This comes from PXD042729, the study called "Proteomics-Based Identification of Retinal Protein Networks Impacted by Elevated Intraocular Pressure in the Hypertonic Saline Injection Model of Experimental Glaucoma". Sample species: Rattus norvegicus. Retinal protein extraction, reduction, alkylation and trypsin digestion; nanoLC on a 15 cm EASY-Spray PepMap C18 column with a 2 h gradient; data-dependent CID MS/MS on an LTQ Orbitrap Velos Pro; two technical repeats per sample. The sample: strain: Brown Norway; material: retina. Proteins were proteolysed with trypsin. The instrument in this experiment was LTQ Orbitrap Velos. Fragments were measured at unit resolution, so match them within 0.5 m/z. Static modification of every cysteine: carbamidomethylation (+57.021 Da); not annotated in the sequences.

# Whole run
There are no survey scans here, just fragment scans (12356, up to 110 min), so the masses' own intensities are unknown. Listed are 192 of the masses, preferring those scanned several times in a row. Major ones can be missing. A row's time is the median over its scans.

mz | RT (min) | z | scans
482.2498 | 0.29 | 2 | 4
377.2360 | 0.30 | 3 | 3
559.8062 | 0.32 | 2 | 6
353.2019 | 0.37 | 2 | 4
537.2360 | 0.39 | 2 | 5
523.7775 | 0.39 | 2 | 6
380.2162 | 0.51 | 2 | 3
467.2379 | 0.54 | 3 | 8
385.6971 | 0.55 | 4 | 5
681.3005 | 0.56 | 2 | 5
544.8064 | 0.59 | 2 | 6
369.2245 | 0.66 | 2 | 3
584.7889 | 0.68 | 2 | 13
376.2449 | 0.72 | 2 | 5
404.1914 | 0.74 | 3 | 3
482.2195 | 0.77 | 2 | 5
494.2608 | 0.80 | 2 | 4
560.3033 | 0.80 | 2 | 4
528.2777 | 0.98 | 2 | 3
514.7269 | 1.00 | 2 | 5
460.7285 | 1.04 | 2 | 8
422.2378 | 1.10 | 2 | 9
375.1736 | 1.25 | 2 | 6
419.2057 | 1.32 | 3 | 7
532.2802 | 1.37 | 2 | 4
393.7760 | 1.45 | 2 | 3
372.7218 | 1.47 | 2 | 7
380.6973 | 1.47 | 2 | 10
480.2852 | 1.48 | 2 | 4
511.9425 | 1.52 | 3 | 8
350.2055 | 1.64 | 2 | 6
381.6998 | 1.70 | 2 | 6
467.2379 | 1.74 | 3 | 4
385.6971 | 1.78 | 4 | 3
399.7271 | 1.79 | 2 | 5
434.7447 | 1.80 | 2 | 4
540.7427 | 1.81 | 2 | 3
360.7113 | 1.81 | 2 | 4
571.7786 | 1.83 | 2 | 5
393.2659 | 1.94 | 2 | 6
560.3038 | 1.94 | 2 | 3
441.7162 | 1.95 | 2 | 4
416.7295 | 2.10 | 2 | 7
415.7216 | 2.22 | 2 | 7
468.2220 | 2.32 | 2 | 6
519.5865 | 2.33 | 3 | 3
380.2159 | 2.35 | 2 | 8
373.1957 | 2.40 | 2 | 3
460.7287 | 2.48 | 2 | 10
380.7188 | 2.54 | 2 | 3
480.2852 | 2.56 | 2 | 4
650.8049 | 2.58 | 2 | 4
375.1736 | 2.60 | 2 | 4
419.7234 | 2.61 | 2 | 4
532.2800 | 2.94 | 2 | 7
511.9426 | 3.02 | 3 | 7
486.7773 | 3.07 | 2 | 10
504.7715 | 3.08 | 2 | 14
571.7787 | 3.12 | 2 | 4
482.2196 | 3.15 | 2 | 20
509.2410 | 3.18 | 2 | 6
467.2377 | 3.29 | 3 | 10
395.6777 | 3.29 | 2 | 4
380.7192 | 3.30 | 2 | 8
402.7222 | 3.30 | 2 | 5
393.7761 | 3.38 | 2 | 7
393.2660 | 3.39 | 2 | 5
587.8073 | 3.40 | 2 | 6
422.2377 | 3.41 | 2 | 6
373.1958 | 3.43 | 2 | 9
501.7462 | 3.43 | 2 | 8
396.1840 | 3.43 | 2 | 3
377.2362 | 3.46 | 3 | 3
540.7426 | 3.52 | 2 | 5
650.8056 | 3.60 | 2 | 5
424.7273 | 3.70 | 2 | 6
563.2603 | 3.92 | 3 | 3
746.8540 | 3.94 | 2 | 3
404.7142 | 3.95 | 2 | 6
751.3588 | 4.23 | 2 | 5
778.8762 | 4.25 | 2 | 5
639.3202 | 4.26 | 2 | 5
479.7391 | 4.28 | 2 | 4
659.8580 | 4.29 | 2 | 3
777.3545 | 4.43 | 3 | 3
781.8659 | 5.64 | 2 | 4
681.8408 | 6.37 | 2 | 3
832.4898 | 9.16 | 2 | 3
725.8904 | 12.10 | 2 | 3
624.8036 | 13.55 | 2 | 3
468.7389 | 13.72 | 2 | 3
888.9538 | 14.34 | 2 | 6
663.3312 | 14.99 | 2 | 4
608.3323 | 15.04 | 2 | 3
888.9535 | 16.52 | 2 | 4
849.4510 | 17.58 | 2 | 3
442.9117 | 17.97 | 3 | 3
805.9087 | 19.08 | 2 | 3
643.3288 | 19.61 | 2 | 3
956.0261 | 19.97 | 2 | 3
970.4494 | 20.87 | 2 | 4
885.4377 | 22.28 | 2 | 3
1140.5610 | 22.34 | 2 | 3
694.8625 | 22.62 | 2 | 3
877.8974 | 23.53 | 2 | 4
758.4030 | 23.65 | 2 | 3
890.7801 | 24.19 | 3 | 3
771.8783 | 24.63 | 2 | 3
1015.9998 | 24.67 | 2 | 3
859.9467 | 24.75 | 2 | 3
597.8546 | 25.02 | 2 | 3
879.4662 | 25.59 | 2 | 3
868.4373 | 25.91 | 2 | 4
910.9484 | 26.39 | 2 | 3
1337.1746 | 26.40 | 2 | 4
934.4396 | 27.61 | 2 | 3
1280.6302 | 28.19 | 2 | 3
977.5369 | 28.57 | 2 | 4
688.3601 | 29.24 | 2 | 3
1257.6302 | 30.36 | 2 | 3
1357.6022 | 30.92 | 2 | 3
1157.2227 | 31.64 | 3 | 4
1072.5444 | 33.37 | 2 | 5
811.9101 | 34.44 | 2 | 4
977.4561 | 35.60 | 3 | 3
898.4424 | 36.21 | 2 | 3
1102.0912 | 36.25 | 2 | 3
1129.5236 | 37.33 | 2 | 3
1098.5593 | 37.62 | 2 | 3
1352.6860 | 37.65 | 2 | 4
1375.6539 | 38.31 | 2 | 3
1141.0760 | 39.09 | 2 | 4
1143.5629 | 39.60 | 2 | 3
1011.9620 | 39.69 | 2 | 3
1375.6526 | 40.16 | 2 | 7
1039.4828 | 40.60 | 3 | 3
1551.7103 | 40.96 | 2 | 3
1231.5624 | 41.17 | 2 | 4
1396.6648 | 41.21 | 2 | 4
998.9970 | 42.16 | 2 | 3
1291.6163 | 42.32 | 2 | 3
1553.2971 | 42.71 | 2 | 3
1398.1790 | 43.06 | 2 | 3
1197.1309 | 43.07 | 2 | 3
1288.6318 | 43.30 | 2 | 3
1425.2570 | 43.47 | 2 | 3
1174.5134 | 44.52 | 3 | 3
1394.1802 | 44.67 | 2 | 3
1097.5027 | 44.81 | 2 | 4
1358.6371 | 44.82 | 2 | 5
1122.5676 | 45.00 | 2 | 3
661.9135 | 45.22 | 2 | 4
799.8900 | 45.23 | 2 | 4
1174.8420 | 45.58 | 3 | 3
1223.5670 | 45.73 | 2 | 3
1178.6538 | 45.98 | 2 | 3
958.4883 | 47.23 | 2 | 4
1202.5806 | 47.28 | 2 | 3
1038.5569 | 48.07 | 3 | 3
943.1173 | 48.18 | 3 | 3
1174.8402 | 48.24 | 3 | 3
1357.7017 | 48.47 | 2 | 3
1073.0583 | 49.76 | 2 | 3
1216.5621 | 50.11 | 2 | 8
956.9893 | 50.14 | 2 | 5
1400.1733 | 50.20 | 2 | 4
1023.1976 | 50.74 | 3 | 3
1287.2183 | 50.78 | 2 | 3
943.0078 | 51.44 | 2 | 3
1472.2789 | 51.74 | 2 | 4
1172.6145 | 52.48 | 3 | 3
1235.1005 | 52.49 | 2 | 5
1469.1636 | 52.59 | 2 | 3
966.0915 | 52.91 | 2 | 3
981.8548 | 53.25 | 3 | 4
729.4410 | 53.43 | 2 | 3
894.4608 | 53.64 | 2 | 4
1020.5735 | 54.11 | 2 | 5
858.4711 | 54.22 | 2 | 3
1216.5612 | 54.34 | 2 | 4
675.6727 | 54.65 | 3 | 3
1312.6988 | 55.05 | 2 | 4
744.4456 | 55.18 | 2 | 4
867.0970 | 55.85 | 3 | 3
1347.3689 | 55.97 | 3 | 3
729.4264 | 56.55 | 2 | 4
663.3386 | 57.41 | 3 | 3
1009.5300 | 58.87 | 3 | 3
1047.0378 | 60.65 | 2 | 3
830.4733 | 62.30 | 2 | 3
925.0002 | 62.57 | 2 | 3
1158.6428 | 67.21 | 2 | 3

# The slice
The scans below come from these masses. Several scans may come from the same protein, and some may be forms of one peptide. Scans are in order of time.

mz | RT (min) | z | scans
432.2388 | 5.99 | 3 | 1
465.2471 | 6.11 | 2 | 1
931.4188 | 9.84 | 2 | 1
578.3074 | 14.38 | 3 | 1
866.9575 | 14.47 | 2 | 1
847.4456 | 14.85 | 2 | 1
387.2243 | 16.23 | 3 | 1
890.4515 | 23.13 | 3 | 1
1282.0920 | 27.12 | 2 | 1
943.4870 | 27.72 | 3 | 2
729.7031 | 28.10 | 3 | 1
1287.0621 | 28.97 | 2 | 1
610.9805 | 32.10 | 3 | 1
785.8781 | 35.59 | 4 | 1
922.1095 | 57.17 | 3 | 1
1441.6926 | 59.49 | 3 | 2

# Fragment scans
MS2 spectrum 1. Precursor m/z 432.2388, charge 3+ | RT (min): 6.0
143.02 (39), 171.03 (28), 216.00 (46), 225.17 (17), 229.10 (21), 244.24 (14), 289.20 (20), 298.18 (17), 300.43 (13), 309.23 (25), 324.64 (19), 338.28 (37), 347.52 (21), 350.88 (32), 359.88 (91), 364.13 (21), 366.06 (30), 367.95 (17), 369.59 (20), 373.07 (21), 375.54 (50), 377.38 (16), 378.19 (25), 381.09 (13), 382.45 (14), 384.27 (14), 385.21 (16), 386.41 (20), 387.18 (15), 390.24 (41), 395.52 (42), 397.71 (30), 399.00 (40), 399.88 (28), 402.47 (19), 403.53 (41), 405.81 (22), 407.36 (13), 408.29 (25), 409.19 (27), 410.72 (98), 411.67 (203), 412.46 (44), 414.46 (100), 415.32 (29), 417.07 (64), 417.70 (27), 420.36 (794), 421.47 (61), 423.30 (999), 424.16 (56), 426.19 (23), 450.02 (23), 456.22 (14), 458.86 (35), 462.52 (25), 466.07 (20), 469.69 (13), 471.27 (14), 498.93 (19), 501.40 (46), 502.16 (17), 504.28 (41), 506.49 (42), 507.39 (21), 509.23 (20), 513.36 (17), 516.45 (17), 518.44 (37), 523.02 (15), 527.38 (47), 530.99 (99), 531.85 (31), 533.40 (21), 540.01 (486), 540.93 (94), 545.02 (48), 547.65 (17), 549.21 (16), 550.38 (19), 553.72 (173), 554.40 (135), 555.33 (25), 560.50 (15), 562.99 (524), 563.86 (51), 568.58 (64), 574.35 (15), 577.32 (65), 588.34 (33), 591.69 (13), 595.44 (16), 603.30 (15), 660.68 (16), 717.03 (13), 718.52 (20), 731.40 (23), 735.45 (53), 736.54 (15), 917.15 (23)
Assignment: none found

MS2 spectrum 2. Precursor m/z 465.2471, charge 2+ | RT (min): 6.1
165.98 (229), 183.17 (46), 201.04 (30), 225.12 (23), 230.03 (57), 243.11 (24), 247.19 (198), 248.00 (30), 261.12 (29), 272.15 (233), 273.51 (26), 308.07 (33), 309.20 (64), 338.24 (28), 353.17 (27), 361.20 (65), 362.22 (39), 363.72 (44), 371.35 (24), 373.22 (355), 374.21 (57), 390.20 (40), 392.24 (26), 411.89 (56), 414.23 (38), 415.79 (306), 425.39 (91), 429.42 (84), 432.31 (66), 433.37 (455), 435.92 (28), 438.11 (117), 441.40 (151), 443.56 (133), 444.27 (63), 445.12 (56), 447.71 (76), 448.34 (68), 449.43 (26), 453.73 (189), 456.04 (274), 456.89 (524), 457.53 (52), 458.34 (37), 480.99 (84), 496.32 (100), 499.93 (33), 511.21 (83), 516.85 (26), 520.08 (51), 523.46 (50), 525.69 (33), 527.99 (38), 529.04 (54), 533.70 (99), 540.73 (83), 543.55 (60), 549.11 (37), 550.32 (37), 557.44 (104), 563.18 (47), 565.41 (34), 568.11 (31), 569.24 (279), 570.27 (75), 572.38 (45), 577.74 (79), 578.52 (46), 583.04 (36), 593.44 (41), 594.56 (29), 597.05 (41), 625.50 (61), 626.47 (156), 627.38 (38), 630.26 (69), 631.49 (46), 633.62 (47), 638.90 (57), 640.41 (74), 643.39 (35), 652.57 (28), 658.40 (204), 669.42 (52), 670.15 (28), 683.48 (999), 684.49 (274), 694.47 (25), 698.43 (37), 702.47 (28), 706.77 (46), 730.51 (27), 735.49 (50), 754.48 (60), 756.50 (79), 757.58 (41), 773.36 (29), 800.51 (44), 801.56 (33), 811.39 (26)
Assignment: VM[+15.9949]GGPVTPR
ID confidence: 99%
Other candidates: -
Protein: Rhodopsin-sensitive cGMP 3',5'-cyclic phosphodiesterase subunit gamma (Pde6g, A6HLC9)
Annotation:
* 683.48 = y_7+
* 373.22 = y_3+
* 415.79 = y_8++
* 569.24 = y_5+
* 684.49 = y_7+ isotope
* 272.15 = y_2+
* 658.40 = b_7+
* 247.19 = b_2+
* 626.47 = y_6+
* 557.44 = b_6+
* 570.27 = y_5+ isotope
* 640.41 = b_7-H2O+
* 361.20 = b_4+
* 374.21 = y_3+ isotope
* 627.38 = y_6+ isotope

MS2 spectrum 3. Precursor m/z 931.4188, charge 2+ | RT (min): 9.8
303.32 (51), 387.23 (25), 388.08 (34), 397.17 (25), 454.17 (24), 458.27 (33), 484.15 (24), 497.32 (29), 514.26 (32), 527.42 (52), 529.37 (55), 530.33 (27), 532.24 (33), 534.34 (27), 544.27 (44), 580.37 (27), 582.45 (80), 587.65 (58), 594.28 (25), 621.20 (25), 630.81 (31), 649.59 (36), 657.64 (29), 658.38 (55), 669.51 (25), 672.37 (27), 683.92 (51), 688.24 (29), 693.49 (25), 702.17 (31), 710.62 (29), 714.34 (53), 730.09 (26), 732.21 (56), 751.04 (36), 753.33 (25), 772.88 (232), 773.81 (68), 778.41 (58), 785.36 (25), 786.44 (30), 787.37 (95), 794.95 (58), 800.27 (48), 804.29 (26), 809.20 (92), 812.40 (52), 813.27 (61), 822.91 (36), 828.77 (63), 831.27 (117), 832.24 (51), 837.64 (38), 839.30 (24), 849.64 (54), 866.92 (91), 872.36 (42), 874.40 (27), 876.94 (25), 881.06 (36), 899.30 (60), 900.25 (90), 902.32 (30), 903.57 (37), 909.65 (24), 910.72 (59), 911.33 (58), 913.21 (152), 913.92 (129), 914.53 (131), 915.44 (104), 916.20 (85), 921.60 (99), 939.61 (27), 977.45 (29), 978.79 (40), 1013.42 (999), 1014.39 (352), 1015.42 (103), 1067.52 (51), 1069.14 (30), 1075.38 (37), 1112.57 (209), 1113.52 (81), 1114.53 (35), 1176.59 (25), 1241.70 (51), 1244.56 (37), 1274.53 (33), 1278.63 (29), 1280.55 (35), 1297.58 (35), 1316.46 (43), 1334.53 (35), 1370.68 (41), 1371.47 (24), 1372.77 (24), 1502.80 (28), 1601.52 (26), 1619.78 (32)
Assignment: TSESSEEVPEEEPEKR
ID confidence: 99%
Other candidates: -
Protein: Family with sequence similarity 169, member A (Fam169a, A0A8I6G2A6)
Annotation:
* 1013.42 = y_8+
* 1014.39 = y_8+ isotope
* 772.88 = y_13++
* 1112.57 = y_9+
* 831.27 = b_8-H2O+
* 787.37 = y_6+
* 1113.52 = y_9+ isotope
* 732.21 = b_7-H2O+
* 529.37 = y_4+
* 658.38 = y_5+
* 1241.70 = y_10+
* 832.24 = b_8-H2O+ isotope
* 303.32 = y_2+
* 1370.68 = y_11+
* 1075.38 = b_10+
* 387.23 = b_4-H2O+
* 621.20 = b_6+

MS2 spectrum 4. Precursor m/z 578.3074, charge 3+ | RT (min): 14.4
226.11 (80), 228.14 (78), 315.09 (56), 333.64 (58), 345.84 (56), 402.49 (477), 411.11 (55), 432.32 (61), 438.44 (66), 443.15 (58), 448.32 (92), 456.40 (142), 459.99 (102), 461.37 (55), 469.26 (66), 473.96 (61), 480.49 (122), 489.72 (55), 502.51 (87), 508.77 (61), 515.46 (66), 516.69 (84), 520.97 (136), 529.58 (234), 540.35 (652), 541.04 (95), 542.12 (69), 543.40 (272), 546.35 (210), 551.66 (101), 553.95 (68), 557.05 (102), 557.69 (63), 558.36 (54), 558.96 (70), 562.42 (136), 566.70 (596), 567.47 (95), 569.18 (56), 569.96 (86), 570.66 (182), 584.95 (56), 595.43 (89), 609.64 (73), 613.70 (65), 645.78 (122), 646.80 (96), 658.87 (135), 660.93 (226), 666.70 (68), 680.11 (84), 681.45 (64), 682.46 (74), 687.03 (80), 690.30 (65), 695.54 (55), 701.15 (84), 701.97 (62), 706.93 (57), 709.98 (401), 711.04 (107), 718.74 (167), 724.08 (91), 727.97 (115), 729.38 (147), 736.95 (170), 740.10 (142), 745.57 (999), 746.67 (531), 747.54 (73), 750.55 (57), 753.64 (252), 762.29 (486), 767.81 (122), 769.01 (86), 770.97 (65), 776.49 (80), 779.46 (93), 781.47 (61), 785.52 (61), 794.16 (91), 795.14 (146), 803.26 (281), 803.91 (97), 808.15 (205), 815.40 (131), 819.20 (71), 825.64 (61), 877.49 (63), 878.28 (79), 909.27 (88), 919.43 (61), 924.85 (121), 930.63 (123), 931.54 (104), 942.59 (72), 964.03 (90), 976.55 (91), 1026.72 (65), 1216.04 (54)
Assignment: DKAQTTLGDLKQSAEK
ID confidence: 99%
Other candidates: -
Protein: Complexin 3 (Cplx3, D4ABY0)
Annotation:
* 745.57 = y_14++
* 540.35 = y_15+++
* 402.49 = y_7++
* 709.98 = y_13++
* 803.26 = y_7+
* 729.38 = b_14++
* 562.42 = y_5+
* 815.40 = b_8+
* 930.63 = b_9+
* 645.78 = y_12++
* 459.99 = y_8++
* 794.16 = b_15++
* 595.43 = y_11++
* 226.11 = b_2-H2O+
* 690.30 = y_6+
* 443.15 = b_4+
* 315.09 = b_3+

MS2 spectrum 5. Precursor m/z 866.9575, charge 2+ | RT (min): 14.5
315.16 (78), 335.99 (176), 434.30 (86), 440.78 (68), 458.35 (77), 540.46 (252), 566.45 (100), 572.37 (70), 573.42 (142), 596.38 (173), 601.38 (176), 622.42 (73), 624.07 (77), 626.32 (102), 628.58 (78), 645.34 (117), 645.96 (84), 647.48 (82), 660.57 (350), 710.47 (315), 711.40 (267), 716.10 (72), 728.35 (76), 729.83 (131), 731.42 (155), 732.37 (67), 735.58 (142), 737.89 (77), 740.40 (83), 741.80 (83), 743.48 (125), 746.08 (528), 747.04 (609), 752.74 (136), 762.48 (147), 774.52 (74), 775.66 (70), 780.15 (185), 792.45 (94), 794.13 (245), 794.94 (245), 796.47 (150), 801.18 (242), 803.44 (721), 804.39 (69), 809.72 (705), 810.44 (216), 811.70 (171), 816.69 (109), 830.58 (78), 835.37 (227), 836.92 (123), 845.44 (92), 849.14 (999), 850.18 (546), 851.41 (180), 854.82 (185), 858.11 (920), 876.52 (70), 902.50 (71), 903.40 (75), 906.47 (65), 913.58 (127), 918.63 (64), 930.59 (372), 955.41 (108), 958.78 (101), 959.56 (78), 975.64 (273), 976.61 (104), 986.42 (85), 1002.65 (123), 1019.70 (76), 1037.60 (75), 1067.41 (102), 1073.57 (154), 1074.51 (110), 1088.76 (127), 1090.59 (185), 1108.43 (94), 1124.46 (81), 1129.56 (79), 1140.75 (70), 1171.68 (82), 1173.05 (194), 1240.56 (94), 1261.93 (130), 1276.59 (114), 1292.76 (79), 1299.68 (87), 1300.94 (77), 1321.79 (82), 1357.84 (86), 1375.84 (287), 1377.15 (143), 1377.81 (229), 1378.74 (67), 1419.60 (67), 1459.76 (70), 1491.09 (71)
Same neutral mass as scan 4, in a different charge state and at about the same time. Recurring here: that scan's b_3+, b_9+, y_7+ and y_12++.
Assignment: DKAQTTLGDLKQSAEK
ID confidence: 99%
Other candidates: -
Protein: Complexin 3 (Cplx3, D4ABY0)
Annotation:
* 858.11 = prec-H2O++
* 803.44 = y_7+
* 809.72 = y_15++
* 930.59 = b_9+
* 975.64 = y_9+
* 913.58 = b_9-NH3+
* 1088.76 = y_10+
* 645.34 = b_6+
* 976.61 = y_9+ isotope
* 1299.68 = b_12+
* 434.30 = y_4+
* 645.96 = y_12++
* 740.40 = b_7-H2O+
* 1171.68 = b_11+
* 315.16 = b_3+
* 628.58 = b_6-NH3+
* 902.50 = a_9+
* 804.39 = y_7+ isotope
* 918.63 = y_8+

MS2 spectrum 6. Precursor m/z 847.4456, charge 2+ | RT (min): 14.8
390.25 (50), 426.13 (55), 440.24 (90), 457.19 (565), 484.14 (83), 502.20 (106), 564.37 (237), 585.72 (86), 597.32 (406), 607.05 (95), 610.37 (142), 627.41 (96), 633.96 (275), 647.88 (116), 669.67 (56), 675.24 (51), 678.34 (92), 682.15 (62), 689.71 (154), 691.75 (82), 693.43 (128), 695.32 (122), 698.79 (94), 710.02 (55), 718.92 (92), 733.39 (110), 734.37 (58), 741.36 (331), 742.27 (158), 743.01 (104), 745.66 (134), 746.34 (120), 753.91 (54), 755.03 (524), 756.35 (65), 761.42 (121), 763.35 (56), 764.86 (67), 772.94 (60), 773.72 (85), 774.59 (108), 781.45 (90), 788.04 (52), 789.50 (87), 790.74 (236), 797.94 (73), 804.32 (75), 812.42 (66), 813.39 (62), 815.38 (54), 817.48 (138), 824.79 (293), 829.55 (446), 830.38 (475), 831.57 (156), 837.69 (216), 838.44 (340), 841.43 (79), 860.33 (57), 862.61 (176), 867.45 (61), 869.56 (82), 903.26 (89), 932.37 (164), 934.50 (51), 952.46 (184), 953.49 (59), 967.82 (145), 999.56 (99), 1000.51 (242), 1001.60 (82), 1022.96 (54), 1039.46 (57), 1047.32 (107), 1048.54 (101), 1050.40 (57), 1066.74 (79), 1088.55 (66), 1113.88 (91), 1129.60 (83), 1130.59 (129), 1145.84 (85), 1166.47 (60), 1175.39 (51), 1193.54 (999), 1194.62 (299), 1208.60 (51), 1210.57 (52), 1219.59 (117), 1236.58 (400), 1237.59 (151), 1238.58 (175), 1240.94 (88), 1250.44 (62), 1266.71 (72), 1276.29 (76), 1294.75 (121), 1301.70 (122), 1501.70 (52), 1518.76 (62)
Assignment: ALIEHEMKNGIPANR isolated at M+1
ID confidence: 99%
Other candidates: -
Protein: Acyl-protein thioesterase 2 (Lypla2, Q9QYL8)
Annotation:
* 457.19 = y_4+
* 755.03 = y_13++
* 1236.58 = b_11+
* 741.36 = y_7+
* 633.96 = y_11++
* 1000.51 = y_9+
* 564.37 = b_5+
* 952.46 = b_8+
* 742.27 = y_7+ isotope
* 1237.59 = b_11+ isotope
* 693.43 = b_6+
* 1219.59 = b_11-NH3+
* 627.41 = y_6+
* 440.24 = y_4-NH3+
* 1129.60 = y_10+
* 869.56 = y_8+
* 1001.60 = y_9+ isotope
* 1266.71 = y_11+
* 1518.76 = b_14+
* 953.49 = b_8+ isotope
* 1501.70 = b_14-NH3+
* 675.24 = b_6-H2O+
* 1208.60 = a_11+
* 934.50 = b_8-H2O+

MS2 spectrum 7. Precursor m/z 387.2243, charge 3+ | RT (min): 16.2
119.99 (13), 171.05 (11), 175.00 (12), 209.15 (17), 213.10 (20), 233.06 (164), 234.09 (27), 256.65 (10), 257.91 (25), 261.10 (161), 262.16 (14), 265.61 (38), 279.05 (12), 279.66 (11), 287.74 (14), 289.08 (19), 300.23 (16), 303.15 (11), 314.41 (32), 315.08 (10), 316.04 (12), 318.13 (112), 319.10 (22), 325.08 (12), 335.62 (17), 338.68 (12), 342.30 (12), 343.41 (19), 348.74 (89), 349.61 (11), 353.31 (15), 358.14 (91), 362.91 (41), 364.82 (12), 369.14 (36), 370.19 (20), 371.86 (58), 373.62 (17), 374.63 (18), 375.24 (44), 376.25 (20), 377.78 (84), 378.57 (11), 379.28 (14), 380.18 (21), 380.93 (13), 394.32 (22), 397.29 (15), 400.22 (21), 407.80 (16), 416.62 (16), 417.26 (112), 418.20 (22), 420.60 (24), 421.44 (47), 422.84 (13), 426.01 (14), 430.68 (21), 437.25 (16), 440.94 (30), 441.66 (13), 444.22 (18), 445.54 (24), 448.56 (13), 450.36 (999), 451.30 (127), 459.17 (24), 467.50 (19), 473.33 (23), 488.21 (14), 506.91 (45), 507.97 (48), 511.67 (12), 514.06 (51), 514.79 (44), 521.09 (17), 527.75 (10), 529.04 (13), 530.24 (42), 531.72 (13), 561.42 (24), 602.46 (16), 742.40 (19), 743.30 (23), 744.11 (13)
Assignment: LFRLDPVSGR
ID confidence: 98%
Other candidates: -
Protein: FAT atypical cadherin 4 (Fat4, D3ZEH1)
Annotation:
* 450.36 = y_8++
* 233.06 = a_2+
* 261.10 = b_2+
* 417.26 = b_3+
* 371.86 = b_6++
* 421.44 = b_7++
* 530.24 = b_4+
* 743.30 = y_7+
* 744.11 = y_7+ isotope

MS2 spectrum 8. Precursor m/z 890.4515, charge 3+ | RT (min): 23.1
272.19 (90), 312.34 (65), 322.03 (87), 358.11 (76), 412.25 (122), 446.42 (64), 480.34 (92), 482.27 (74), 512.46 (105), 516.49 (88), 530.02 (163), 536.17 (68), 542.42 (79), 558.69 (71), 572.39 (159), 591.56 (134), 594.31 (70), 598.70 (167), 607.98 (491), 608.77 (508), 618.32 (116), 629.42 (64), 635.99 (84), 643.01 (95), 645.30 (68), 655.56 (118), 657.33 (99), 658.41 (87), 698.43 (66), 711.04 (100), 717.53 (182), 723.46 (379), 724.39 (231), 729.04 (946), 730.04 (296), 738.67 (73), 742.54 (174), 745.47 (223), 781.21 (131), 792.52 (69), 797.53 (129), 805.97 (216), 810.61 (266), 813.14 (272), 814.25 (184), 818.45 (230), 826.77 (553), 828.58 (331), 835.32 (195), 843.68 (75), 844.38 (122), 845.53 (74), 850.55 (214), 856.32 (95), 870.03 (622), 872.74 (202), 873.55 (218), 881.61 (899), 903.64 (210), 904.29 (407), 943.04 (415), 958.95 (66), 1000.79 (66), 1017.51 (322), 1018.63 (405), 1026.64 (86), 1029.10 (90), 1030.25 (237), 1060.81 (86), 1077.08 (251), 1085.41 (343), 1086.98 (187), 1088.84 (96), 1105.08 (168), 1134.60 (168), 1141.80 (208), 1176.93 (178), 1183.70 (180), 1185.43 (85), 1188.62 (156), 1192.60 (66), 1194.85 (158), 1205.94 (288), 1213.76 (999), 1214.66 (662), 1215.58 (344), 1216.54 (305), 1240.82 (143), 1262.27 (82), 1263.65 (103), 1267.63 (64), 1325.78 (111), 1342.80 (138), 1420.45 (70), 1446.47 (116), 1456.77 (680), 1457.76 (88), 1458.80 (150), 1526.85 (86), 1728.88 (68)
Assignment: LQKQDGDRDSALEPVNGEVTDAALK
ID confidence: 99%
Other candidates: -
Protein: Family with sequence similarity 169, member A (Fam169a, A0A8I6G2A6)
Annotation:
* 1213.76 = y_12+
* 1456.77 = b_13+
* 826.77 = b_15++
* 608.77 = b_17+++
* 943.04 = y_18++
* 1017.51 = y_10+
* 1205.94 = b_23++ or y_23-H2O++
* 1077.08 = b_20++
* 903.64 = y_9+
* 1141.80 = y_22-H2O++
* 1086.98 = y_21++
* 717.53 = y_7+
* 1134.60 = b_21++
* 572.39 = b_10++
* 1342.80 = y_13+
* 655.56 = b_12-H2O++
* 618.32 = y_6+
* 480.34 = b_4-H2O+
* 1029.10 = y_20++
* 1457.76 = b_13+ isotope
* 1526.85 = y_15+
* 1026.64 = b_19++
* 1262.27 = b_24++
* 1728.88 = y_17+
* 1000.79 = y_19++
* 629.42 = y_18+++

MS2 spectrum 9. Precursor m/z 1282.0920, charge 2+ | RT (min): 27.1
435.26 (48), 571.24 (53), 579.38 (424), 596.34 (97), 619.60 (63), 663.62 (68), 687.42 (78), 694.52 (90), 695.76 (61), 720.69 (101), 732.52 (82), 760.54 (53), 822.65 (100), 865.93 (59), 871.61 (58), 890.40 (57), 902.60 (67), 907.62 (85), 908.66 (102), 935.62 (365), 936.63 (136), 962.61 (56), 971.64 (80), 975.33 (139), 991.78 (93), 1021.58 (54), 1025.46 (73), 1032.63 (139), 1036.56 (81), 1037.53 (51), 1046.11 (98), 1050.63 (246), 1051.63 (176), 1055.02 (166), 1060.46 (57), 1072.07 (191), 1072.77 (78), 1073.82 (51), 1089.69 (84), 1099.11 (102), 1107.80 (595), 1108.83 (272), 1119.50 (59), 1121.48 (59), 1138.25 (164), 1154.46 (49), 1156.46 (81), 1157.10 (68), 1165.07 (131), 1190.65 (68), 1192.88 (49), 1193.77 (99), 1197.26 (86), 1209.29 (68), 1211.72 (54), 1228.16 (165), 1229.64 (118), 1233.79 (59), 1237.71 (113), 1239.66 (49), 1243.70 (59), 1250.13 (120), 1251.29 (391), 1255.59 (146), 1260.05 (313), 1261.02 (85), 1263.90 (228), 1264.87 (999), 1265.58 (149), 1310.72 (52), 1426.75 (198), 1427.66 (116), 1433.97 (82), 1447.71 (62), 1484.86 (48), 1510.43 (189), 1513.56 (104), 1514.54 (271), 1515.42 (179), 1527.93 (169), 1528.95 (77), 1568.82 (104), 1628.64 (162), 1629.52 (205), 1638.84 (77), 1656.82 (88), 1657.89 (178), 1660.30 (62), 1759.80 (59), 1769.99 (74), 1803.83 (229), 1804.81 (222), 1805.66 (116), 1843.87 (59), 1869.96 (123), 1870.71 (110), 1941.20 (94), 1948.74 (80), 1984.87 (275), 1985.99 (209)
Assignment: AYDATTHFETTCDDIKDIYKR
ID confidence: 99%
Other candidates: -
Protein: Rab GDP dissociation inhibitor beta (Gdi2, P50399)
Annotation:
* 1107.80 = y_18++
* 579.38 = y_4+
* 935.62 = y_7+
* 1984.87 = b_17+
* 1050.63 = y_8+
* 1803.83 = y_14+
* 1804.81 = y_14+ isotope
* 1985.99 = b_17+ isotope
* 1426.75 = y_11+
* 1072.07 = y_17++
* 1051.63 = y_8+ isotope
* 1527.93 = y_12+
* 1628.64 = b_14+
* 1032.63 = y_8-H2O+
* 936.63 = y_7+ isotope
* 1165.07 = y_19++
* 1869.96 = b_16+
* 1427.66 = y_11+ isotope
* 1237.71 = y_20-H2O++
* 1513.56 = b_13+
* 822.65 = y_6+
* 694.52 = y_5+
* 1656.82 = y_13+
* 1036.56 = b_9+
* 1638.84 = y_13-H2O+
* 1528.95 = y_12+ isotope
* 902.60 = y_14++
* 1119.50 = b_10-H2O+
* 890.40 = b_8-NH3+
* 1021.58 = y_16++
* 760.54 = b_7+
* 1037.53 = b_9+ isotope

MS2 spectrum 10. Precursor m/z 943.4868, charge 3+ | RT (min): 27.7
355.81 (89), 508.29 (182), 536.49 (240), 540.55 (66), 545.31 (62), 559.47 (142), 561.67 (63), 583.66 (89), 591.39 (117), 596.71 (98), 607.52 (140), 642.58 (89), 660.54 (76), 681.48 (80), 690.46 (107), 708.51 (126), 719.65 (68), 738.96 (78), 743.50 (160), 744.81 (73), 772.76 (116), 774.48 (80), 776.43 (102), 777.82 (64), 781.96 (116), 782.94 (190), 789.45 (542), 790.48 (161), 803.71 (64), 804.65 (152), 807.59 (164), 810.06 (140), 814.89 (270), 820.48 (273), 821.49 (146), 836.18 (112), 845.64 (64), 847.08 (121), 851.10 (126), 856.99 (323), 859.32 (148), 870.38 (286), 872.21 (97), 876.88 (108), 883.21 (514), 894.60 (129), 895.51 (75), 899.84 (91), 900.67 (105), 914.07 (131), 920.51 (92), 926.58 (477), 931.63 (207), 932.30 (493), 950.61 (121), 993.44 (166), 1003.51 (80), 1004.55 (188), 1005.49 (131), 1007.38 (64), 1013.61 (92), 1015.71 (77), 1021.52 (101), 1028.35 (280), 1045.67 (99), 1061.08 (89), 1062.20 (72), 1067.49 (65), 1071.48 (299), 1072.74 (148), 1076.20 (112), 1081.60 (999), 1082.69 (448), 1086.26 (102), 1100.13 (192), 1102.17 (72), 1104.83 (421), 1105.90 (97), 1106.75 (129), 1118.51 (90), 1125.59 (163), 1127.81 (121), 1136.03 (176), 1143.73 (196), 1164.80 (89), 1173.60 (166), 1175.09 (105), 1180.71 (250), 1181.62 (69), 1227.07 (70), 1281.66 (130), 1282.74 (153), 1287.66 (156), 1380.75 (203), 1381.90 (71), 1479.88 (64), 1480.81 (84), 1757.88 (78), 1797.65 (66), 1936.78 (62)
Assignment: ELQIHSLKDAFASTSEGPEKTPVSTR
ID confidence: 90%
Other candidates: -
Protein: Family with sequence similarity 169, member A (Fam169a, A0A8I6G2A6)
Annotation:
* 883.21 = y_17++
* 1104.83 = y_21++
* 856.99 = y_24-H2O+++
* 1071.48 = y_10+
* 820.48 = y_23+++
* 814.89 = b_15++
* 536.49 = y_10++
* 931.63 = b_8-H2O+ or y_18-H2O++
* 1004.55 = y_19++
* 1136.03 = b_21++
* 1287.66 = y_12+
* 1282.74 = b_11+
* 708.51 = b_6+
* 1076.20 = b_20-H2O++
* 1175.09 = b_22-H2O++
* 900.67 = y_25+++ or y_8-NH3+
* 1118.51 = b_10-NH3+
* 1061.08 = y_20++
* 1757.88 = b_16+
* 660.54 = y_6+

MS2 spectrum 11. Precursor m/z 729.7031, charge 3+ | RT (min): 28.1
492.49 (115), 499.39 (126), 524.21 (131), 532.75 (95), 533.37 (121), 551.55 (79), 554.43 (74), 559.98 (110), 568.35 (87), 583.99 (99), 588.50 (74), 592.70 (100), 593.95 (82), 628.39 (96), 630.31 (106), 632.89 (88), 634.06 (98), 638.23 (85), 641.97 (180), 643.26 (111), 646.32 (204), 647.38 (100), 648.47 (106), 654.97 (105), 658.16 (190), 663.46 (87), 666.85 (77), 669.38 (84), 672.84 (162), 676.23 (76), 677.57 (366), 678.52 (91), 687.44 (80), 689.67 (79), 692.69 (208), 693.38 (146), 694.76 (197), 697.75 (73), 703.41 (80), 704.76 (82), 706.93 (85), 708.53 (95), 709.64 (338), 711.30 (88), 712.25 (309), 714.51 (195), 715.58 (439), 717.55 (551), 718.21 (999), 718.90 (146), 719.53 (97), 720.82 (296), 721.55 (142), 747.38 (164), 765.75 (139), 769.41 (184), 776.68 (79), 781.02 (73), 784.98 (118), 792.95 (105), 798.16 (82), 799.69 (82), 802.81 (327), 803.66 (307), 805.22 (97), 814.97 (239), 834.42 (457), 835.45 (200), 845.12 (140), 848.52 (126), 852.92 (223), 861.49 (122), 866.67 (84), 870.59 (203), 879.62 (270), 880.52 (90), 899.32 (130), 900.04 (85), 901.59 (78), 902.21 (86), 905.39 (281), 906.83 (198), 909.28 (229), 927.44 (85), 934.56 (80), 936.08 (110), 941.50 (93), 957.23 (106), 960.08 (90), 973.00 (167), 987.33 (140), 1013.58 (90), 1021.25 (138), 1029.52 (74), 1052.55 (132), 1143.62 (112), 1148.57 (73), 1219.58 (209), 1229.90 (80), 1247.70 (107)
Assignment: ELQIHSLKDAFASTSEGPEK
ID confidence: 99%
Other candidates: -
Protein: Family with sequence similarity 169, member A (Fam169a, A0A8I6G2A6)
Annotation:
* 834.42 = y_8+
* 677.57 = b_12++
* 905.39 = y_9+
* 879.62 = b_16++
* 814.97 = b_15++
* 909.28 = y_17++
* 646.32 = y_6+
* 835.45 = y_8+ isotope
* 641.97 = b_11++
* 973.00 = y_18++
* 747.38 = y_7+
* 1052.55 = y_10+
* 647.38 = y_6+ isotope
* 568.35 = b_10++
* 1029.52 = y_19++

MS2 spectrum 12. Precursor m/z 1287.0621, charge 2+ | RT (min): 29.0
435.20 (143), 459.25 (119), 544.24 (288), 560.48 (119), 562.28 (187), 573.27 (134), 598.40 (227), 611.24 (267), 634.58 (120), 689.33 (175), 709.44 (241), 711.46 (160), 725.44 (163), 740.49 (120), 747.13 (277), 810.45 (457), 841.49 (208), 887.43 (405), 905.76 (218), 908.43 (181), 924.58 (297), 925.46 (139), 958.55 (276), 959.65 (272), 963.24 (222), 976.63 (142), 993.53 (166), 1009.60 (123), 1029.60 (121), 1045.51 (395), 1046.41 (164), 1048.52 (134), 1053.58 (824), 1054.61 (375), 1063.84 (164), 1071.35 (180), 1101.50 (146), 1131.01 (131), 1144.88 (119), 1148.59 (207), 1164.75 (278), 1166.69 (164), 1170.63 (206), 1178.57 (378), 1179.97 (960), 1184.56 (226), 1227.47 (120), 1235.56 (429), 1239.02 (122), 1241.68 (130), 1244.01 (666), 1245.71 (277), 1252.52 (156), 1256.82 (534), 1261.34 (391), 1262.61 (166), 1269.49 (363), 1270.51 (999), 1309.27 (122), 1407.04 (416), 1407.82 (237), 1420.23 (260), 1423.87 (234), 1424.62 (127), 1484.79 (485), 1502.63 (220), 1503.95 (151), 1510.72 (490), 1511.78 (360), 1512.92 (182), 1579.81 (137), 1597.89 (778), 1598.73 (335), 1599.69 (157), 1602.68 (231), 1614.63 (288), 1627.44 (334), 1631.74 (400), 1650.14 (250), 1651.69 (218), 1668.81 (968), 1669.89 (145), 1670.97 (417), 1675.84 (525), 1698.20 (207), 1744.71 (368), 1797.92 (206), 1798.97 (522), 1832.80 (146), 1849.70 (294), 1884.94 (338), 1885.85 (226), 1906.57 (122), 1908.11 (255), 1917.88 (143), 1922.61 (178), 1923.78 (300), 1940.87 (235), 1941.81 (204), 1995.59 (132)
Assignment: SQSEEQSEASSEQLEQYAQSAEK
ID confidence: 99%
Other candidates: -
Protein: Family with sequence similarity 169, member A (Fam169a, A0A8I6G2A6)
Annotation:
* 1668.81 = y_15+
* 1179.97 = y_21++
* 1053.58 = y_9+
* 1597.89 = y_14+
* 1244.01 = y_22++
* 1510.72 = y_13+
* 887.43 = b_8-H2O+
* 1631.74 = b_15-H2O+
* 1045.51 = b_10-H2O+
* 1054.61 = y_9+ isotope
* 1511.78 = y_13+ isotope
* 1884.94 = y_17+
* 1598.73 = y_14+ isotope
* 924.58 = y_8+
* 544.24 = b_5-NH3+
* 958.55 = b_9-H2O+
* 1940.87 = b_17+
* 1423.87 = y_12+
* 1885.85 = y_17+ isotope
* 1502.63 = b_14-H2O+
* 1148.59 = y_10-H2O+
* 1797.92 = y_16+
* 1941.81 = b_17+ isotope
* 562.28 = y_5+
* 689.33 = b_6+
* 1262.61 = b_12-NH3+
* 1166.69 = y_10+
* 1669.89 = y_15+ isotope
* 925.46 = y_8+ isotope
* 1579.81 = y_14-H2O+

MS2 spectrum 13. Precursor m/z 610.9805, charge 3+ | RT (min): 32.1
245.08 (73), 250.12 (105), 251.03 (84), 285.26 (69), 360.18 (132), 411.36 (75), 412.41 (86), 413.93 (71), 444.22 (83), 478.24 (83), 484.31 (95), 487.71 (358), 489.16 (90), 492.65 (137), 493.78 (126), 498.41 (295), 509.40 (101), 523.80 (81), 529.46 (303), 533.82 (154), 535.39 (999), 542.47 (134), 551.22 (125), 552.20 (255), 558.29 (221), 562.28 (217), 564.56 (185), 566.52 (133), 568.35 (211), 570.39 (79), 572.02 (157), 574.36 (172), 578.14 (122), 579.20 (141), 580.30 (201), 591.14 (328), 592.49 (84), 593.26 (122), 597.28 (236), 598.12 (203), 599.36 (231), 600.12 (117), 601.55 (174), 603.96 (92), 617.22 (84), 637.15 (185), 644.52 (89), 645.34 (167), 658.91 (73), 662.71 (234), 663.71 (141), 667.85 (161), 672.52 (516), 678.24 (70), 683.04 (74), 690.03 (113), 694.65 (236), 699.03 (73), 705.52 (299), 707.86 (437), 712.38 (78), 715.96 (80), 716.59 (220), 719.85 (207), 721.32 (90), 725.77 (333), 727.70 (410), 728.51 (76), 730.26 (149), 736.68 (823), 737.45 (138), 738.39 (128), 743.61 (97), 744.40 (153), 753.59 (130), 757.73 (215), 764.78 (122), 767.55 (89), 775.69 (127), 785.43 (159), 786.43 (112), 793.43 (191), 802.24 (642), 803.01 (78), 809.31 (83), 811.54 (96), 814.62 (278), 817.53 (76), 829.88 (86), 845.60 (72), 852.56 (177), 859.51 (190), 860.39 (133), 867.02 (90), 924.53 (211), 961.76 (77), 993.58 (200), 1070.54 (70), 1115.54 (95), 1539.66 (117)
Assignment: [+42.0106]-GEMEQLKQEAEQLKK
ID confidence: 99%
Other candidates: -
Protein: Guanine nucleotide-binding protein G(I)/G(S)/G(T) subunit beta-3 (Gnb3, P52287)
Annotation:
* 535.39 = y_13+++
* 736.68 = y_12++
* 802.24 = y_13++
* 487.71 = y_8++
* 498.41 = y_4-H2O+
* 558.29 = b_9++
* 716.59 = y_6+
* 645.34 = y_5+
* 730.26 = b_6+
* 360.18 = b_3+
* 551.22 = y_9++
* 578.14 = y_14+++
* 1115.54 = b_9+
* 489.16 = b_4+
* 617.22 = b_5+
* 712.38 = b_6-H2O+
* 245.08 = b_4++
* 845.60 = y_7+

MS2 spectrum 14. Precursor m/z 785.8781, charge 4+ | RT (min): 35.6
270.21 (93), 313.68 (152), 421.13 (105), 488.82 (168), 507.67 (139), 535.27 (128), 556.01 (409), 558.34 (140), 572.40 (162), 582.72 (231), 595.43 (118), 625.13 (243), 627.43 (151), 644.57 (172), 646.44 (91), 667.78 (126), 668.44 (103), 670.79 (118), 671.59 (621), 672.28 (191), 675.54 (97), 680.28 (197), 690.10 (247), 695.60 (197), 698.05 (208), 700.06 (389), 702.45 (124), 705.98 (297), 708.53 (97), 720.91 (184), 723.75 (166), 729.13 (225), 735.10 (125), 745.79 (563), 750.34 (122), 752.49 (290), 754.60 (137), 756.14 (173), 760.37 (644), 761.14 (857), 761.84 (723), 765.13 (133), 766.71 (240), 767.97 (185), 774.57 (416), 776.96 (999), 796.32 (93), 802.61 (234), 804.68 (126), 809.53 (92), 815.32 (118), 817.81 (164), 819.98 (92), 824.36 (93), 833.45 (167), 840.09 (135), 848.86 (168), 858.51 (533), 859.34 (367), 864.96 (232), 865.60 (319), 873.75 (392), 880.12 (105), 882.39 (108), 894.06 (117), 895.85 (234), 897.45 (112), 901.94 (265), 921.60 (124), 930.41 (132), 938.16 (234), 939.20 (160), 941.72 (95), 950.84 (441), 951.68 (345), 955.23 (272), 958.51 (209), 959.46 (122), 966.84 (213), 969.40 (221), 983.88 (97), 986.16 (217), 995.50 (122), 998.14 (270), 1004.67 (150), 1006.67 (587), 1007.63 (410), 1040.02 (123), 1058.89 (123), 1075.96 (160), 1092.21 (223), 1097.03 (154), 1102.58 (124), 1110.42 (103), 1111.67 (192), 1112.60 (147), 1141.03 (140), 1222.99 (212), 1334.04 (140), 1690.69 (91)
Assignment: QYFEKYPGDHELLWEVEGVGHWHQR isolated at M+1
ID confidence: 98%
Other candidates: -
Protein: Family with sequence similarity 169, member A (Fam169a, A0A8I6G2A6)
Annotation:
* 760.37 = y_12++
* 671.59 = y_16+++
* 1006.67 = y_16++
* 858.51 = y_21+++
* 873.75 = y_14++
* 938.16 = y_15++
* 1222.99 = y_20++
* 958.51 = y_8-H2O+
* 698.05 = b_11++
* 488.82 = y_8++
* 1004.67 = y_24+++
* 1141.03 = y_19++
* 754.60 = b_12++
* 959.46 = y_8-H2O+ isotope
* 995.50 = b_8-H2O+

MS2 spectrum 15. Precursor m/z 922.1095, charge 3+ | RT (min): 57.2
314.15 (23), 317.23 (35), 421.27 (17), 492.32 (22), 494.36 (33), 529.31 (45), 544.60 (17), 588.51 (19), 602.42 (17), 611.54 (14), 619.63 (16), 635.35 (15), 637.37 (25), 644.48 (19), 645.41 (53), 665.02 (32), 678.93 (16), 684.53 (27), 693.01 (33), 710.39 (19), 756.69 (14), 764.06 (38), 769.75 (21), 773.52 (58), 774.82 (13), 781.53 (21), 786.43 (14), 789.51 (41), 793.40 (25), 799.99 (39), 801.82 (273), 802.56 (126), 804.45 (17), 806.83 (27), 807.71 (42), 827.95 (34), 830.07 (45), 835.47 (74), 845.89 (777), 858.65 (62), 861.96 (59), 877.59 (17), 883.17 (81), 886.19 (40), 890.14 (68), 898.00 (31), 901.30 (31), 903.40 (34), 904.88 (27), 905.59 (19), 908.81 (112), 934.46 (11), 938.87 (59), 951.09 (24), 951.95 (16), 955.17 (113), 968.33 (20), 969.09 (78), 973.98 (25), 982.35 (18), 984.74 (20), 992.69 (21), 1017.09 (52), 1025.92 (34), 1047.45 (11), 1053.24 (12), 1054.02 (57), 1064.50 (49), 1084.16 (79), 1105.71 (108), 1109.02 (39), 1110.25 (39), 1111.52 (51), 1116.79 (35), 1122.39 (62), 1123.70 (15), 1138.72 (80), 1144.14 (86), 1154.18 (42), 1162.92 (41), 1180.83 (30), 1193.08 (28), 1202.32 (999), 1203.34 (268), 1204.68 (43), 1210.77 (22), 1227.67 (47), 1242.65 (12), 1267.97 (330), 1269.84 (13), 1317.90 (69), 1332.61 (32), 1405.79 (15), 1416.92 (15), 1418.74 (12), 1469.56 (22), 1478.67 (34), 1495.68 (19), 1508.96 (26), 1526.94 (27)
Assignment: MVMPSWFDLMGLSPDAPEDEAGIKK
ID confidence: 90%
Other candidates: -
Protein: Acyl-protein thioesterase 2 (Lypla2, Q9QYL8)
Annotation:
* 1202.32 = y_22++
* 1267.97 = y_23++
* 801.82 = y_22+++
* 645.41 = y_6+
* 1017.09 = y_19++
* 886.19 = y_17++
* 1526.94 = y_15+
* 1495.68 = b_13+

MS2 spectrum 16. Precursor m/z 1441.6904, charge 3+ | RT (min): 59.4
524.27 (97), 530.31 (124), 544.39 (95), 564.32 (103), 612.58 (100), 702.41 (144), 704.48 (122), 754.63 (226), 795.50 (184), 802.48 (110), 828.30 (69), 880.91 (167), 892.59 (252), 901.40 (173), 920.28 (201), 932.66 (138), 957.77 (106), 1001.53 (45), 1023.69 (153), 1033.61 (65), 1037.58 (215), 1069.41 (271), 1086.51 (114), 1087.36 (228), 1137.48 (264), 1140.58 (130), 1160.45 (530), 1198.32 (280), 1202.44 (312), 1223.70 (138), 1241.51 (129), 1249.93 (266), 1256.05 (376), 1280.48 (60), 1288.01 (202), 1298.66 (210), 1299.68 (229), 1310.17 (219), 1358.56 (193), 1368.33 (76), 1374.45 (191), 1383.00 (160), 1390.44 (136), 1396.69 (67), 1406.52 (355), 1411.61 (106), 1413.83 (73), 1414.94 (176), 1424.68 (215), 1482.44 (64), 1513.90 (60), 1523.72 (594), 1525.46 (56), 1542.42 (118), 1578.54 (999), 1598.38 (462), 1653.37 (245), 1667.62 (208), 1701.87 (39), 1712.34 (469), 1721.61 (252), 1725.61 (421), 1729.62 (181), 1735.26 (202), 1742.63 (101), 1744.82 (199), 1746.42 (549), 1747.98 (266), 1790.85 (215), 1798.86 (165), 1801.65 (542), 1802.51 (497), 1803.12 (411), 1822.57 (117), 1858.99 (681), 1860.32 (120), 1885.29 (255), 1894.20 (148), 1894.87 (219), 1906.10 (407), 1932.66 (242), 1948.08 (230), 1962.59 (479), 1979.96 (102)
Assignment: LCYVALDFEQEMATAASSSSLEKSYELPDGQ[+0.9840]VITIGNER
ID confidence: 35%
Other candidates: LCYVALDFEQEMATAASSSSLEKSYELPDGQVITIGNER isolated at M+1 (20%); LCYVALDFEQ[+0.9840]EMATAASSSSLEKSYELPDGQVITIGNER (20%)
Protein: Actin, cytoplasmic 1 (Actb, P60711) (or a close relative), if the peptide is right
Annotation, taking the likeliest candidate:
* 1858.99 = y_34++
* 1256.05 = y_23++
* 1202.44 = y_11+ or b_22++
* 1299.68 = y_12+
* 1087.36 = y_10+
* 1310.17 = b_24++
* 1894.87 = y_35++
* 1744.82 = y_32++
* 901.40 = y_8+
* 702.41 = b_6-H2O+
* 802.48 = y_7+
* 1742.63 = b_15+
* 544.39 = y_10++
* 1482.44 = b_12-NH3+

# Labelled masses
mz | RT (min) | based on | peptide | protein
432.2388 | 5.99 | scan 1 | not assigned | -
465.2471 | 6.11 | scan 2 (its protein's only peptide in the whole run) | VM[+15.9949]GGPVTPR | Pde6g (rests on one peptide)
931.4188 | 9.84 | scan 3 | TSESSEEVPEEEPEKR | Fam169a
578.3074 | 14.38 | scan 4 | DKAQTTLGDLKQSAEK | Cplx3
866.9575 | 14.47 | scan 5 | DKAQTTLGDLKQSAEK | Cplx3
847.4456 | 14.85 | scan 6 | ALIEHEMKNGIPANR isolated at M+1 | Lypla2
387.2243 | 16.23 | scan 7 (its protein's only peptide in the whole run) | LFRLDPVSGR | Fat4 (rests on one peptide)
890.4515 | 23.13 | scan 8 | LQKQDGDRDSALEPVNGEVTDAALK | Fam169a
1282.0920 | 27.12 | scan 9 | AYDATTHFETTCDDIKDIYKR | Gdi2
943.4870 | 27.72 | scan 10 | ELQIHSLKDAFASTSEGPEKTPVSTR | Fam169a
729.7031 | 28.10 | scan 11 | ELQIHSLKDAFASTSEGPEK | Fam169a
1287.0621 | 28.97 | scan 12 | SQSEEQSEASSEQLEQYAQSAEK | Fam169a
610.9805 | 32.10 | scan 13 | [+42.0106]-GEMEQLKQEAEQLKK | Gnb3
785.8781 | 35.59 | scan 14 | QYFEKYPGDHELLWEVEGVGHWHQR isolated at M+1 | Fam169a
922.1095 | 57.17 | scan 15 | MVMPSWFDLMGLSPDAPEDEAGIKK | Lypla2
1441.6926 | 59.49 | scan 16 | LCYVALDFEQEMATAASSSSLEKSYELPDGQ[+0.9840]VITIGNER (only a guess) | Actb (or a close relative), if the peptide is right

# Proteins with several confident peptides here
- Scans 3, 8, 10, 11, 12 and 14: 6 peptides of Family with sequence similarity 169, member A (Fam169a, A0A8I6G2A6). These scans cover residues 230-254, 303-328, 376-391, 414-438 and 605-627 of its 666 residues.
- Scans 6 and 15: 2 peptides of Acyl-protein thioesterase 2 (Lypla2, Q9QYL8). These scans cover residues 70-94 and 101-115 of its 231 residues.